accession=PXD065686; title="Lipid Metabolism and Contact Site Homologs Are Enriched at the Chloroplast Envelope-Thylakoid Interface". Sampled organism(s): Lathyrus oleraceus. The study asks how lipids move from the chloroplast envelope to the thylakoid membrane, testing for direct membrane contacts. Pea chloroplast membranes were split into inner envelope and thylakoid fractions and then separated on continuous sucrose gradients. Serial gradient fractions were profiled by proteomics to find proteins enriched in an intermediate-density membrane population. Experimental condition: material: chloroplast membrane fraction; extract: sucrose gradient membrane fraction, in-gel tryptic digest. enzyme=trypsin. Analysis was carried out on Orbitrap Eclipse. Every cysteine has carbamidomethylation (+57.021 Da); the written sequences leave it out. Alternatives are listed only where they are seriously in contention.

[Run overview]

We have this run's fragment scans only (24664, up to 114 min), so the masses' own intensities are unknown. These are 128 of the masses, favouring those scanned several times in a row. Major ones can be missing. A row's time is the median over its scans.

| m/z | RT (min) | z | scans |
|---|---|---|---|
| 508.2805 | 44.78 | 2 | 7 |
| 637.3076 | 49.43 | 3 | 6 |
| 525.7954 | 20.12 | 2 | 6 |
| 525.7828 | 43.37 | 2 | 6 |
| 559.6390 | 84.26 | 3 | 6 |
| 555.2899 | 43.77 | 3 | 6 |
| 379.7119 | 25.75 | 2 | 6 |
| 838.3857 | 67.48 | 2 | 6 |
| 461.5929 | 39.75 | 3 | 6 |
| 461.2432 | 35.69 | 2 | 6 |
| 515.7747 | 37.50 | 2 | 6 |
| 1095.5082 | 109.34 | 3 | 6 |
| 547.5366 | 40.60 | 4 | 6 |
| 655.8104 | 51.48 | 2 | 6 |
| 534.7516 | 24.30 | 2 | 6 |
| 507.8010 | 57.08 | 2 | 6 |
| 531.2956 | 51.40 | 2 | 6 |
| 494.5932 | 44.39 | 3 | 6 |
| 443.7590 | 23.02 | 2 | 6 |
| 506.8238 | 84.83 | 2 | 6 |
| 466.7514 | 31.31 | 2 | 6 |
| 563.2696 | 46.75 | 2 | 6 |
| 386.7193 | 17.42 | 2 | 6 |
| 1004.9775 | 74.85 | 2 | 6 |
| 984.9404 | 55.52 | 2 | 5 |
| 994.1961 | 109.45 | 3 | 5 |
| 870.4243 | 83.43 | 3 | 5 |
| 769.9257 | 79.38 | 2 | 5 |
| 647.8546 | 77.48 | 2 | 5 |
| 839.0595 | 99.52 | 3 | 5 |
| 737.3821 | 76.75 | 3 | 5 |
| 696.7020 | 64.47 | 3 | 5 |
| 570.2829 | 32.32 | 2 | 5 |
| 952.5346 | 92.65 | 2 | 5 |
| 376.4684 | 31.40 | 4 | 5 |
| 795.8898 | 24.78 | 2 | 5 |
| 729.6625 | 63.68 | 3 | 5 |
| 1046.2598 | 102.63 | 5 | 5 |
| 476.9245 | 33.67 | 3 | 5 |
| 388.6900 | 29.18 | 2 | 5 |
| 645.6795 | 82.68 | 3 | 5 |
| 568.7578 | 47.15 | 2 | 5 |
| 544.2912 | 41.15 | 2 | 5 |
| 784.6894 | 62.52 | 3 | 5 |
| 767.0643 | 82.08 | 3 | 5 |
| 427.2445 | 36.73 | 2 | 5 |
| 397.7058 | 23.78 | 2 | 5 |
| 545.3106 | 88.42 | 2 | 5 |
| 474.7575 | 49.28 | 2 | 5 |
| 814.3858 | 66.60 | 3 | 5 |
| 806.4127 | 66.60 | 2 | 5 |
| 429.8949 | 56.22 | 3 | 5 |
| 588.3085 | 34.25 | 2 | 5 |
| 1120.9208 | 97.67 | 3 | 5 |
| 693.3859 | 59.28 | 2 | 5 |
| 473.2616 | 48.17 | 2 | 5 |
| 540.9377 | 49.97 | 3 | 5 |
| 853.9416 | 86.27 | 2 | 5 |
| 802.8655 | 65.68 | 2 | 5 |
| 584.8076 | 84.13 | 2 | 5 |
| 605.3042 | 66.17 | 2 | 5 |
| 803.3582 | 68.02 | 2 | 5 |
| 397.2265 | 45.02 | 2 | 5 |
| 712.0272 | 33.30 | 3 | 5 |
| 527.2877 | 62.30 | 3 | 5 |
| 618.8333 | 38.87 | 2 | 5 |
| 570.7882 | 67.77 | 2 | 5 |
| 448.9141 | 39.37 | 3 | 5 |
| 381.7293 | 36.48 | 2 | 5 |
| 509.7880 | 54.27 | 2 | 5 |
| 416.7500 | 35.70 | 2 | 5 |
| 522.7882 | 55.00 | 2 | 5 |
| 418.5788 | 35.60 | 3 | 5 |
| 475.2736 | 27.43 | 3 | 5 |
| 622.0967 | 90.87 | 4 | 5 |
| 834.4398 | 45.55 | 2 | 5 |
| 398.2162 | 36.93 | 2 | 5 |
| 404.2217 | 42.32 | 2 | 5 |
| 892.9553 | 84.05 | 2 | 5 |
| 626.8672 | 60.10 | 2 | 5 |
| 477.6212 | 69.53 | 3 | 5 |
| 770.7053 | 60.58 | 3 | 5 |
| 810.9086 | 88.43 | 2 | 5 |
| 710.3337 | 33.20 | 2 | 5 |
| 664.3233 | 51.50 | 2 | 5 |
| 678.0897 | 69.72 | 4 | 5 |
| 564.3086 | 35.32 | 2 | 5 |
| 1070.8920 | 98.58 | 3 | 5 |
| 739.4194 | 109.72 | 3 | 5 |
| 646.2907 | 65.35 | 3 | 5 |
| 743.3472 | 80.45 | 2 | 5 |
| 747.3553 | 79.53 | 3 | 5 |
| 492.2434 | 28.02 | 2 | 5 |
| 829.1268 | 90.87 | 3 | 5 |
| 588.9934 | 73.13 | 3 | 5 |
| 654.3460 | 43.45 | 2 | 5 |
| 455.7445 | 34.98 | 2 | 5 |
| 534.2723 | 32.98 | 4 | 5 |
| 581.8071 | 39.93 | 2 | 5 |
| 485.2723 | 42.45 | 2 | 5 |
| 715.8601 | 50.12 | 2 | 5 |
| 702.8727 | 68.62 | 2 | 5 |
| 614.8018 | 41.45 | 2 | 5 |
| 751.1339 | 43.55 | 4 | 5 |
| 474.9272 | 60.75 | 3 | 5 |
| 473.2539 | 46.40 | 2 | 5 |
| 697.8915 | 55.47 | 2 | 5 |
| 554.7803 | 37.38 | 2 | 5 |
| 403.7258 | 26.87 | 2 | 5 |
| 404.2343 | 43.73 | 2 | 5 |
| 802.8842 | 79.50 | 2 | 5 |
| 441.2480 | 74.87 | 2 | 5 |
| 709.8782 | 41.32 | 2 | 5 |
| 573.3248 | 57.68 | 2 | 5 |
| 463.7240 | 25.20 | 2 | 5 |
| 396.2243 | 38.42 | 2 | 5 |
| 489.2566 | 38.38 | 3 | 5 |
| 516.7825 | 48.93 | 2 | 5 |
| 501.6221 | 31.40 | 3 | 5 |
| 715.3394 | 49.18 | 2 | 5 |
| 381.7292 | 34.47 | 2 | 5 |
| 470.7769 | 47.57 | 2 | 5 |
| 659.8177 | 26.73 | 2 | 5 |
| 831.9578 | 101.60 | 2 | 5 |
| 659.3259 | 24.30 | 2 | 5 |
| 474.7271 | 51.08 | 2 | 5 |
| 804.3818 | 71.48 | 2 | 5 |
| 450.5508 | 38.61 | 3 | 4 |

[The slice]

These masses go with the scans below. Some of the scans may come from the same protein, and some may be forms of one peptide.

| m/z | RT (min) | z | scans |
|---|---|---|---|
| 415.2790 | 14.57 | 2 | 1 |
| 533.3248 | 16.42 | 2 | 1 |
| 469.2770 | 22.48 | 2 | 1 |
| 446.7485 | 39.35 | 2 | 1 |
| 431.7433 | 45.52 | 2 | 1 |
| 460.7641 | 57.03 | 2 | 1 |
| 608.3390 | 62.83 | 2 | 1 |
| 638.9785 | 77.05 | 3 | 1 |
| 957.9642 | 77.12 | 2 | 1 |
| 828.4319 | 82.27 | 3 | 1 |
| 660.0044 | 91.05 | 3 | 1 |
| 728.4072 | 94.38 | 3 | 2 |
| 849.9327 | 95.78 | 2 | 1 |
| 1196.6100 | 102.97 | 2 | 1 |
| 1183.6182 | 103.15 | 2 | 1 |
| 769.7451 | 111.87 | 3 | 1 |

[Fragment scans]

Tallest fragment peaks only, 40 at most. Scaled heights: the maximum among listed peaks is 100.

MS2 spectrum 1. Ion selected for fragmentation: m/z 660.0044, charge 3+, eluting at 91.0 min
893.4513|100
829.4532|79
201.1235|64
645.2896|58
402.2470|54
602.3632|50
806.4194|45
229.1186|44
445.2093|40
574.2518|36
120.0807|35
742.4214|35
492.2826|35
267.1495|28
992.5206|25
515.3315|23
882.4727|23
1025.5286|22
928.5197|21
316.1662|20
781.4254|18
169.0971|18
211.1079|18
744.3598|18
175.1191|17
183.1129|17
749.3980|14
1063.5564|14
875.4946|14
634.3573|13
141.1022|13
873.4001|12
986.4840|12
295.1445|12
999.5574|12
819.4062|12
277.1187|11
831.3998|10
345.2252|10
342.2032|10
Best candidate: EVIPAFEEAVSGM[+15.9949]SLGGIR
Probability correct: 99%
Source protein: peptidylprolyl isomerase (KIW84_036278, A0A9D4Y465)
Matched peaks: 120.08 is F immonium, 141.10 is int PA-CO, 169.10 is int PA, 175.12 is y1, 201.12 is a2, 211.11 is b2-H2O, 229.12 is b2, 277.12 is int FE, 316.17 is int PAF, 342.20 is b3, 345.23 is y3, 402.25 is y4, 445.21 is int PAFE, 492.28 is b5-H2O, 515.33 is y5, 574.25 is int PAFEE, 602.36 is y6, 645.29 is int PAFEEA, 742.42 is y8-CH4SO, 749.40 is y7, 806.42 is y8, 829.45 is y9-CH4SO, 893.45 is y9, 928.52 is y10-CH4SO, 986.48 is b9, 992.52 is y10, 999.56 is y11-CH4SO, 1063.56 is y11

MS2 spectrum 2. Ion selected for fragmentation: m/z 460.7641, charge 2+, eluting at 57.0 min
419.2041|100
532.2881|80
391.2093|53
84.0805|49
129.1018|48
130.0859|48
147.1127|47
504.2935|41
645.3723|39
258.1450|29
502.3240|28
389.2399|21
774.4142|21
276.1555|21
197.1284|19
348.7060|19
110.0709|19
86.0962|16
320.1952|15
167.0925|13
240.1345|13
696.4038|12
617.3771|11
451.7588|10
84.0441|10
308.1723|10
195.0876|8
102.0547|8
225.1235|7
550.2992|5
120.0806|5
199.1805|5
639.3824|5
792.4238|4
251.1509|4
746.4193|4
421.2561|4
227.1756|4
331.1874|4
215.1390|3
Best candidate: [-17.0265]-QLGHLLEK
Probability correct: 99%
Source protein: Phosphate transporter (KIW84_043429, A0A9D5AUP7)
Matched peaks: 84.04 is a1, 84.08 is K-NH3 immonium, 86.10 is L/I immonium, 102.05 is E immonium, 110.07 is H immonium, 129.10 is y1-H2O, 130.09 is y1-NH3, 147.11 is y1, 167.09 is int GH-CO, 195.09 is int GH, 197.13 is a2, 199.18 is int LL-CO, 225.12 is b2, 227.18 is int LL, 251.15 is int HL, 258.15 is y2-H2O, 276.16 is y2, 308.17 is int LGH, 320.20 is y5^2+, 348.71 is y6^2+, 389.24 is y3, 391.21 is a4, 419.20 is b4, 421.26 is int LGHL, 451.76 is precursor-H2O^2+, 502.32 is y4, 504.29 is a5, 532.29 is b5, 617.38 is a6, 639.38 is y5, 645.37 is b6, 696.40 is y6, 746.42 is a7, 774.41 is b7

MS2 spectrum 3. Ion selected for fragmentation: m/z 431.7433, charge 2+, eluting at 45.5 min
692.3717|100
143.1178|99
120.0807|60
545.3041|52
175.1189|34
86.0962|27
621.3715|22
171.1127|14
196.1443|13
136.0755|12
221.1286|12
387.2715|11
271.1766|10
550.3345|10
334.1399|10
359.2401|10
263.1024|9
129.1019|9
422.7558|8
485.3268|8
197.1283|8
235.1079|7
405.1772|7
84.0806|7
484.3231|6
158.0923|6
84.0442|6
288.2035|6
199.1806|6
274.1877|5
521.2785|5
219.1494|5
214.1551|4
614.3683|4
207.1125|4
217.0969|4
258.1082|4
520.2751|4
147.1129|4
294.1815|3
Best candidate: AVFDAAIR
Probability correct: 85%
Source protein: Rac-like GTP-binding protein RHO1 (RHO1, Q35638)
Matched peaks: 86.10 is L/I immonium, 120.08 is F immonium, 143.12 is a2, 158.09 is y1-NH3, 171.11 is b2, 175.12 is y1, 235.11 is int FD-CO, 258.11 is int DAA, 263.10 is int FD, 271.18 is y2-NH3, 288.20 is y2, 334.14 is int FDA, 359.24 is y3, 405.18 is int FDAA, 545.30 is y5, 692.37 is y6

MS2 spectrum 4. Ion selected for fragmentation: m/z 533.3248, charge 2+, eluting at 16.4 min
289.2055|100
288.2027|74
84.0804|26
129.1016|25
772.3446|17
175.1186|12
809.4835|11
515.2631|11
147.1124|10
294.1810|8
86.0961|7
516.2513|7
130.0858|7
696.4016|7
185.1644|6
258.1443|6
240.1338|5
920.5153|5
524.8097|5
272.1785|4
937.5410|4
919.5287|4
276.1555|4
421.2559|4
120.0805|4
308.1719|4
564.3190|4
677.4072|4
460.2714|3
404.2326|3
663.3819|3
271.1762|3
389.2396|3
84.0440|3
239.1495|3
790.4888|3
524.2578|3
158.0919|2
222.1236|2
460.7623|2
Compared with scan 2, this peptide measures about 145.12 Da heavier. Recurring here: scan 2's y1, y2, y3 and y6. Shifted by that mass: that scan's b4 to 564.32 (b5 here), b5 to 677.41 (b6 here), b6 to 790.49 (b7 here), b7 to 919.53 (b8 here).
Best candidate: KQLGHLLEK
Probability correct: 99%
Source protein: Phosphate transporter (KIW84_043429, A0A9D5AUP7)
Matched peaks: 84.04 is E-H2O immonium, 84.08 is K-NH3 immonium, 86.10 is L/I immonium, 129.10 is y1-H2O, 130.09 is y1-NH3, 147.11 is y1, 239.15 is b2-H2O, 240.13 is b2-NH3, 258.14 is y2-H2O, 276.16 is y2, 308.17 is int LGH, 389.24 is y3, 421.26 is int LGHL, 460.27 is b8^2+, 460.76 is y8-NH3^2+, 524.81 is precursor-NH3^2+, 564.32 is b5, 677.41 is b6, 696.40 is y6, 790.49 is b7, 809.48 is y7, 919.53 is b8, 920.52 is y8-NH3, 937.54 is y8

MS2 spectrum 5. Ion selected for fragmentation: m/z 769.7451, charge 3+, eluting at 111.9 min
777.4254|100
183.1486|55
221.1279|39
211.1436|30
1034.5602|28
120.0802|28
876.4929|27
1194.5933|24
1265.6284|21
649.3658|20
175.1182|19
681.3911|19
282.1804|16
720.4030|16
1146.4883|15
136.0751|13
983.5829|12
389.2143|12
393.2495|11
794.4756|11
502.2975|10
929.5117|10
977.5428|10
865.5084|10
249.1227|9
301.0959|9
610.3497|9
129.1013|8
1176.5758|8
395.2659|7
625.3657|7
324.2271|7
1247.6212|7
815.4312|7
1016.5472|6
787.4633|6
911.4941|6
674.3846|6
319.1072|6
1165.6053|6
Best candidate: TFPIALSQALACGTVGAFLVDR
Probability correct: 99%
Source protein: Phosphate transporter (KIW84_043429, A0A9D5AUP7)
Matched peaks: 120.08 is F immonium, 175.12 is y1, 183.15 is int PI-CO, 211.14 is int PI, 221.13 is a2, 249.12 is b2, 282.18 is int PIA, 301.10 is int CGT-H2O, 319.11 is int CGT, 389.21 is y3, 395.27 is int PIAL, 502.30 is y4, 625.37 is b6-H2O, 649.37 is y5, 720.40 is y6, 777.43 is y7, 876.49 is y8, 911.49 is b9-H2O, 929.51 is b9, 977.54 is y9, 1016.55 is y10-H2O, 1034.56 is y10, 1176.58 is y11-H2O, 1194.59 is y11, 1247.62 is y12-H2O, 1265.63 is y12

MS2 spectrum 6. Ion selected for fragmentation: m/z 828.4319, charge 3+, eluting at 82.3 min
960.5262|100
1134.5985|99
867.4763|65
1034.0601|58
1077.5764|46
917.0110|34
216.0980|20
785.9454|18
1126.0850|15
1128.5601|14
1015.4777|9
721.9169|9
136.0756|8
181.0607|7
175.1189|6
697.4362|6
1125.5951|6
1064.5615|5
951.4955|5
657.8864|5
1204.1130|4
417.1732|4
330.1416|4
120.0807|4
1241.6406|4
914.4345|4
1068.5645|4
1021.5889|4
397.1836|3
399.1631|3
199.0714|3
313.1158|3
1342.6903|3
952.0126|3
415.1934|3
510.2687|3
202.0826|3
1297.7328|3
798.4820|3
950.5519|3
Best candidate: SQNSFSVYQQYLANRPVNVLR
Probability correct: 99%
Source protein: glutamate synthase (ferredoxin) (KIW84_032656, A0A9D4XTP6)
Matched peaks: 120.08 is F immonium, 136.08 is Y immonium, 175.12 is y1, 199.07 is b2-NH3, 202.08 is int NS, 216.10 is b2, 313.12 is b3-NH3, 330.14 is b3, 399.16 is b4-H2O, 417.17 is b4, 657.89 is y11^2+, 697.44 is y6, 721.92 is y12^2+, 785.95 is y13^2+, 867.48 is y14^2+, 917.01 is y15^2+, 950.55 is y8-NH3, 952.01 is y16-NH3^2+, 960.53 is y16^2+, 1021.59 is y9-NH3, 1034.06 is y17^2+, 1068.56 is y18-H2O^2+, 1077.58 is y18^2+, 1125.60 is y19-H2O^2+, 1126.09 is y19-NH3^2+, 1134.60 is y19^2+, 1297.73 is y11-NH3

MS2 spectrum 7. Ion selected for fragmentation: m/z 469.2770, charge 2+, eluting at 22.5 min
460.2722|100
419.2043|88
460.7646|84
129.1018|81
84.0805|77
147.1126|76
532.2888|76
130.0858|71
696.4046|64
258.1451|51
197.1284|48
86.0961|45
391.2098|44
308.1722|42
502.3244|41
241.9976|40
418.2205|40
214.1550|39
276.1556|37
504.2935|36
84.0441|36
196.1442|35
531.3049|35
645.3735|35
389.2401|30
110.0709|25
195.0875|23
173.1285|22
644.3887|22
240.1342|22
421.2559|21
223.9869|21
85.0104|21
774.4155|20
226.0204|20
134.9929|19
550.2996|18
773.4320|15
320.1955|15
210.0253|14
Against scan 2, the neutral mass is about 17.03 Da heavier. The peaks in common include that scan's y1, y2, y3, y4, y5^2+ and y6.
Best candidate: QLGHLLEK
Probability correct: 99%
Source protein: Phosphate transporter (KIW84_043429, A0A9D5AUP7)
Matched peaks: 84.04 is E-H2O immonium, 84.08 is K-NH3 immonium, 86.10 is L/I immonium, 110.07 is H immonium, 129.10 is y1-H2O, 130.09 is y1-NH3, 147.11 is y1, 195.09 is int GH, 214.16 is a2, 258.15 is y2-H2O, 276.16 is y2, 308.17 is int LGH, 320.20 is y5^2+, 389.24 is y3, 418.22 is b4-H2O, 419.20 is b4-NH3, 421.26 is int LGHL, 460.27 is precursor-H2O^2+, 460.76 is precursor-NH3^2+, 502.32 is y4, 531.30 is b5-H2O, 532.29 is b5-NH3, 644.39 is b6-H2O, 645.37 is b6-NH3, 696.40 is y6, 773.43 is b7-H2O, 774.42 is b7-NH3

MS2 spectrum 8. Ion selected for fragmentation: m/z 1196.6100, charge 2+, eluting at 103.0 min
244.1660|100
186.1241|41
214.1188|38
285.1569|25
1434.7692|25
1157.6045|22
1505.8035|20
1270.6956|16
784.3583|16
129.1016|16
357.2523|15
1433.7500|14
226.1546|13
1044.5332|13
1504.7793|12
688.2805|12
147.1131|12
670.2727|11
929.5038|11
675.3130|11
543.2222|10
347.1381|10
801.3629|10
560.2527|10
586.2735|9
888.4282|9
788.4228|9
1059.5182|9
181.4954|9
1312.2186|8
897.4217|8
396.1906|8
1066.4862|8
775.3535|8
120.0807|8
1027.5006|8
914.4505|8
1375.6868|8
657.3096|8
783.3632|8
Best candidate: NVAAGM[+15.9949]TGGLAYILDEDNTLIPK
Probability correct: 99%
Source protein: glutamate synthase (ferredoxin) (KIW84_032656, A0A9D4XTP6)
Matched peaks: 129.10 is y1-H2O, 147.11 is y1, 186.12 is a2, 214.12 is b2, 226.15 is y2-H2O, 244.17 is y2, 285.16 is b3, 347.14 is int AAGM[+15.9949], 357.25 is y3, 396.19 is b5-NH3, 543.22 is b6-NH3, 560.25 is b6, 775.35 is b9, 888.43 is b10, 929.50 is y8, 1027.50 is y9-NH3, 1044.53 is y9, 1157.60 is y10, 1270.70 is y11, 1433.75 is y12, 1504.78 is y13

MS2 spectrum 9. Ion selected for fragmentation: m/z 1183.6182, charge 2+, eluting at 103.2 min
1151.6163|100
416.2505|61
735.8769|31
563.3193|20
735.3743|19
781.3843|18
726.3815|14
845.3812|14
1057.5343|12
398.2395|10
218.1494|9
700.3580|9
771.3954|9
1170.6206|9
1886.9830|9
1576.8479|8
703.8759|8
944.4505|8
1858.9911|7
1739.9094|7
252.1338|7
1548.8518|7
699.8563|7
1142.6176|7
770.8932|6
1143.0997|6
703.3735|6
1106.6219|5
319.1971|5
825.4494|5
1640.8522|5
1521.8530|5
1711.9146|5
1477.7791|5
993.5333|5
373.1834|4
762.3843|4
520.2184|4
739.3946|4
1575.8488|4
Best candidate: unidentified
Some peaks fit a peptide that may have been co-isolated: RSEM[+15.9949]PLDVLINNAAVYFPTAK (2+), giving 218.15 is y2, 319.20 is y3, 373.18 is b3, 416.25 is y4, 520.22 is b4, 563.32 is y5, 726.38 is y6, 825.45 is y7, 845.38 is b7, 944.45 is b8, 1057.53 is b9, 1170.62 is b10

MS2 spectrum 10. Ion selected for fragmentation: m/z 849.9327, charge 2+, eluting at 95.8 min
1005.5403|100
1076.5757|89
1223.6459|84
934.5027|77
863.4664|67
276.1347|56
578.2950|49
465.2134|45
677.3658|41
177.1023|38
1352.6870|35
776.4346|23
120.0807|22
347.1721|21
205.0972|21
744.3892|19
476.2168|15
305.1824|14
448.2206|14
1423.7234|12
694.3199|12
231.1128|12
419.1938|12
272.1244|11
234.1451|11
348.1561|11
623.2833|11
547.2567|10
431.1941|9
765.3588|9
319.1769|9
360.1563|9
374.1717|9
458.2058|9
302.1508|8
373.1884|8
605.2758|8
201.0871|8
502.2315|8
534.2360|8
Best candidate: GFAAEFAAASVVLCASK
Probability correct: 99%
Source protein: Phosphate transporter (KIW84_043429, A0A9D5AUP7)
Matched peaks: 120.08 is F immonium, 177.10 is a2, 201.09 is int AE, 205.10 is b2, 234.15 is y2, 272.12 is int AAE, 276.13 is b3, 305.18 is y3, 319.18 is a4, 347.17 is b4, 348.16 is int AEF, 373.19 is int VLC, 419.19 is int FAAE, 448.22 is a5, 458.21 is b5-H2O, 465.21 is y4, 476.22 is b5, 578.30 is y5, 605.28 is b6-H2O, 623.28 is b6, 677.37 is y6, 694.32 is b7, 765.36 is b8, 776.43 is y7, 863.47 is y8, 934.50 is y9, 1005.54 is y10, 1076.58 is y11, 1223.65 is y12, 1352.69 is y13, 1423.72 is y14

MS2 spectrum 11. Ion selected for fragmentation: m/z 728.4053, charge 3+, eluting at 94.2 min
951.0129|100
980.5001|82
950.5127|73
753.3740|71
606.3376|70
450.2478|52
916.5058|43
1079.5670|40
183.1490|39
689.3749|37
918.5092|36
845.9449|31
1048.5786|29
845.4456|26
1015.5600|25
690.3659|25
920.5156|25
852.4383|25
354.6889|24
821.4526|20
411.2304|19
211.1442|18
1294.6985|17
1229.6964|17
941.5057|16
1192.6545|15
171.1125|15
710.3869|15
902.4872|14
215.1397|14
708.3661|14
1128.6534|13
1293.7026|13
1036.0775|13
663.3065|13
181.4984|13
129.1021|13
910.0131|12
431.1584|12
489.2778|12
Best candidate: LGLPISATHTLVGAVM[+15.9949]GVGFAR
Probability correct: 99%
Source protein: Phosphate transporter (KIW84_043429, A0A9D5AUP7)
Matched peaks: 171.11 is b2, 183.15 is int LP-CO, 211.14 is int LP, 215.14 is int TL, 450.25 is y4, 606.34 is y6, 689.37 is y7-CH4SO, 753.37 is y7, 845.45 is y17^2+, 845.94 is y17^2+ iso1, 852.44 is y8, 916.51 is y10-CH4SO, 918.51 is y19-CH4SO^2+, 941.51 is y19-H2O^2+, 950.51 is y19^2+, 951.01 is y19^2+ iso1, 980.50 is y10, 1079.57 is y11, 1128.65 is y12-CH4SO, 1192.65 is y12, 1229.70 is y13-CH4SO, 1293.70 is y13, 1294.70 is y13 iso1

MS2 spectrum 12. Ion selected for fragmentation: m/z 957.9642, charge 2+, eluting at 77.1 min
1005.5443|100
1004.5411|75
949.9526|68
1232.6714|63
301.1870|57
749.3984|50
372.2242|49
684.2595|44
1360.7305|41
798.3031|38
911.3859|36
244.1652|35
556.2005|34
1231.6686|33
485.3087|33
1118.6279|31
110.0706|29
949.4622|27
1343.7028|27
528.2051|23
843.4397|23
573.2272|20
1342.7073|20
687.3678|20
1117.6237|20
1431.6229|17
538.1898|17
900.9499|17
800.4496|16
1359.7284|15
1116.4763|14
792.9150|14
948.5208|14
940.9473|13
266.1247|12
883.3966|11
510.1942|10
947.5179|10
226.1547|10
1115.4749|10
Best candidate: DDTSHQNIGFLSDIAGPK
Probability correct: 99%
Source protein: Phosphate transporter (KIW84_043429, A0A9D5AUP7)
Matched peaks: 110.07 is H immonium, 226.15 is y2-H2O, 244.17 is y2, 266.12 is int HQ, 301.19 is y3, 372.22 is y4, 485.31 is y5, 528.21 is a5, 538.19 is b5-H2O, 556.20 is b5, 684.26 is b6, 687.37 is y7, 798.30 is b7, 800.45 is y8, 883.40 is a8, 911.39 is b8, 947.52 is y9, 1004.54 is y10, 1115.47 is b10, 1117.62 is y11, 1231.67 is y12, 1342.71 is y13-NH3, 1343.70 is y13-NH3 iso1, 1359.73 is y13

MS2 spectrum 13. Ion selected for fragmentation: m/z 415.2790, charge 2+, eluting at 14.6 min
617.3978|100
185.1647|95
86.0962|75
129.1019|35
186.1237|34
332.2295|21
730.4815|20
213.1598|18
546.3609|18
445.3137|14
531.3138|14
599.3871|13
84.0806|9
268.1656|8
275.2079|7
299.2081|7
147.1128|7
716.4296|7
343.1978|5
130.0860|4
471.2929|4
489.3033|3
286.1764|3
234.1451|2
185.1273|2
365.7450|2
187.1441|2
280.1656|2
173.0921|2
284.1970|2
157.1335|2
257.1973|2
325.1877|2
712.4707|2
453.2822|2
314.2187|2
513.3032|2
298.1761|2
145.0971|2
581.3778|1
Best candidate: VIATIGKK
Probability correct: 99%
Source protein: Phosphate transporter (KIW84_043429, A0A9D5AUP7)
Matched peaks: 84.08 is K-NH3 immonium, 86.10 is L/I immonium, 129.10 is y1-H2O, 130.09 is y1-NH3, 145.10 is int AT-CO, 147.11 is y1, 157.13 is int IA-CO, 173.09 is int AT, 185.13 is int IA, 185.16 is a2, 186.12 is int GK, 213.16 is b2, 257.20 is y2-H2O, 268.17 is int IAT-H2O, 275.21 is y2, 284.20 is b3, 286.18 is int IAT, 299.21 is int IGK, 314.22 is y3-H2O, 332.23 is y3, 343.20 is int ATIG, 365.75 is y7^2+, 445.31 is y4, 546.36 is y5, 599.39 is y6-H2O, 617.40 is y6, 712.47 is y7-H2O, 730.48 is y7

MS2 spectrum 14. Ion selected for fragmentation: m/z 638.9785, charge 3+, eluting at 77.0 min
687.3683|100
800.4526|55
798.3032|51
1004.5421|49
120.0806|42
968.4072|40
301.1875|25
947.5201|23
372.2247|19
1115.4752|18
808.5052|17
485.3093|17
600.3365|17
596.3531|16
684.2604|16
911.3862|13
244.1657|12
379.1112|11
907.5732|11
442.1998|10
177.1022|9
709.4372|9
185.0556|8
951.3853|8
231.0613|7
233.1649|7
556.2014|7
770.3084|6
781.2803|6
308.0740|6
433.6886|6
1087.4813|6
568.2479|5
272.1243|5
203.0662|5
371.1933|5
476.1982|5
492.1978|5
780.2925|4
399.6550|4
Same neutral mass as scan 12, in a different charge state and at about the same time. Recurring here: scan 12's y2, y3, y4, y5, y7, y8, y9 and y10.
Best candidate: DDTSHQNIGFLSDIAGPK
Probability correct: 99%
Source protein: Phosphate transporter (KIW84_043429, A0A9D5AUP7)
Matched peaks: 120.08 is F immonium, 203.07 is a2, 231.06 is b2, 244.17 is y2, 301.19 is y3, 372.22 is y4, 399.66 is b7^2+, 476.20 is b9-NH3^2+, 485.31 is y5, 556.20 is b5, 600.34 is y6, 684.26 is b6, 687.37 is y7, 770.31 is a7, 780.29 is b7-H2O, 781.28 is b7-NH3, 798.30 is b7, 800.45 is y8, 911.39 is b8, 947.52 is y9, 951.39 is b9-NH3, 968.41 is b9, 1004.54 is y10, 1087.48 is a10, 1115.48 is b10
Likely interfering peptide: GVDVVVIPAGVPR (2+), giving 272.12 is b3, 371.19 is b4, 596.35 is y6, 709.44 is y7, 808.51 is y8, 907.57 is y9

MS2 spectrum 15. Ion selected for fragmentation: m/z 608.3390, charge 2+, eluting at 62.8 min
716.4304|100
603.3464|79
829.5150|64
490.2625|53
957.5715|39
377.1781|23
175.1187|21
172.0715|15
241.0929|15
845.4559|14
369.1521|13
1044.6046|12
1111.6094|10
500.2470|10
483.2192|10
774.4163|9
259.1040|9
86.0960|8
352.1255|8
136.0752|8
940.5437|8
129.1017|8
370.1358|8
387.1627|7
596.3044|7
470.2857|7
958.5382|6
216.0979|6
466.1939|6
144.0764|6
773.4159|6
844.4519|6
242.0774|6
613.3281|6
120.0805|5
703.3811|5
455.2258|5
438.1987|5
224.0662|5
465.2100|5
Best candidate: NGSQLLILSDR
Probability correct: 99%
Source protein: glutamate synthase (ferredoxin) (KIW84_032656, A0A9D4XTP6)
Matched peaks: 86.10 is L/I immonium, 144.08 is a2, 172.07 is b2, 175.12 is y1, 216.10 is int SQ, 241.09 is b3-H2O, 242.08 is b3-NH3, 259.10 is b3, 369.15 is b4-H2O, 370.14 is b4-NH3, 377.18 is y3, 387.16 is b4, 470.29 is y8-H2O^2+, 483.22 is b5-NH3, 490.26 is y4, 500.25 is b5, 596.30 is b6-NH3, 603.35 is y5, 613.33 is b6, 716.43 is y6, 829.52 is y7, 940.54 is y8-NH3, 957.57 is y8, 1044.60 is y9

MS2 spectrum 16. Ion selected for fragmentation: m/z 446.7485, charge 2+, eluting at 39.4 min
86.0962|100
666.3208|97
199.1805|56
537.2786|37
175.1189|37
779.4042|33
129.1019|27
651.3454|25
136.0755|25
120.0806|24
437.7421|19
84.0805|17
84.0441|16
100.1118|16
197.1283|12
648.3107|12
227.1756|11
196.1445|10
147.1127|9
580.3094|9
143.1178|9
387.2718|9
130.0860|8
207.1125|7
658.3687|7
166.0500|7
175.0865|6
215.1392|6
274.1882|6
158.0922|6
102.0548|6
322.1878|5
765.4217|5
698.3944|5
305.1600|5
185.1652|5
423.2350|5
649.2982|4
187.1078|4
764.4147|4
Best candidate: LLENTFR
Probability correct: 99%
Source protein: Protein kinase domain-containing protein (KIW84_025526, A0A9D5BD95)
Matched peaks: 84.04 is E-H2O immonium, 86.10 is L/I immonium, 102.05 is E immonium, 120.08 is F immonium, 158.09 is y1-NH3, 175.12 is y1, 199.18 is a2, 227.18 is b2, 305.16 is y2-NH3, 322.19 is y2, 423.24 is y3, 437.74 is precursor-H2O^2+, 537.28 is y4, 648.31 is y5-H2O, 649.30 is y5-NH3, 666.32 is y5, 779.40 is y6

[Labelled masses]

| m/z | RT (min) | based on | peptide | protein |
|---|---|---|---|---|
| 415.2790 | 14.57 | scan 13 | VIATIGKK | Phosphate transporter (A0A9D5AUP7) |
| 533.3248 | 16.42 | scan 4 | KQLGHLLEK | Phosphate transporter (A0A9D5AUP7) |
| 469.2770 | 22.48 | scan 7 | QLGHLLEK | Phosphate transporter (A0A9D5AUP7) |
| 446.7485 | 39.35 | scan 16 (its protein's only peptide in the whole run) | LLENTFR | Protein kinase domain-containing protein (A0A9D5BD95) (rests on one peptide) |
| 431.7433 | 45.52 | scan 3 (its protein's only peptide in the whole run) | AVFDAAIR | RHO1 (rests on one peptide) |
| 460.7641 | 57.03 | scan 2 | [-17.0265]-QLGHLLEK | Phosphate transporter (A0A9D5AUP7) |
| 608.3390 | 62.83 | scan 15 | NGSQLLILSDR | glutamate synthase (ferredoxin) (A0A9D4XTP6) |
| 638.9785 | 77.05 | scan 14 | DDTSHQNIGFLSDIAGPK | Phosphate transporter (A0A9D5AUP7) |
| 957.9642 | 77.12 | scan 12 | DDTSHQNIGFLSDIAGPK | Phosphate transporter (A0A9D5AUP7) |
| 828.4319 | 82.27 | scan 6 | SQNSFSVYQQYLANRPVNVLR | glutamate synthase (ferredoxin) (A0A9D4XTP6) |
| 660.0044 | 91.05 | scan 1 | EVIPAFEEAVSGM[+15.9949]SLGGIR | peptidylprolyl isomerase (A0A9D4Y465) |
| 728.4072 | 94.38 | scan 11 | LGLPISATHTLVGAVM[+15.9949]GVGFAR | Phosphate transporter (A0A9D5AUP7) |
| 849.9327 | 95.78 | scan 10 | GFAAEFAAASVVLCASK | Phosphate transporter (A0A9D5AUP7) |
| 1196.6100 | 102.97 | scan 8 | NVAAGM[+15.9949]TGGLAYILDEDNTLIPK | glutamate synthase (ferredoxin) (A0A9D4XTP6) |
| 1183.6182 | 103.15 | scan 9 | not assigned | - |
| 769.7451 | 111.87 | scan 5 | TFPIALSQALACGTVGAFLVDR | Phosphate transporter (A0A9D5AUP7) |

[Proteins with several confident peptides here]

- Scans 2, 4, 5, 7, 10, 11, 12, 13 and 14: 7 peptides of Phosphate transporter (KIW84_043429, A0A9D5AUP7). These scans cover residues 379-400, 404-412, 422-439, 518-525 and 534-572 of its 615 residues.
- Scans 6, 8 and 15: 3 peptides of glutamate synthase (ferredoxin) (KIW84_032656, A0A9D4XTP6). These scans cover residues 699-709, 918-938 and 1513-1535 of its 1616 residues.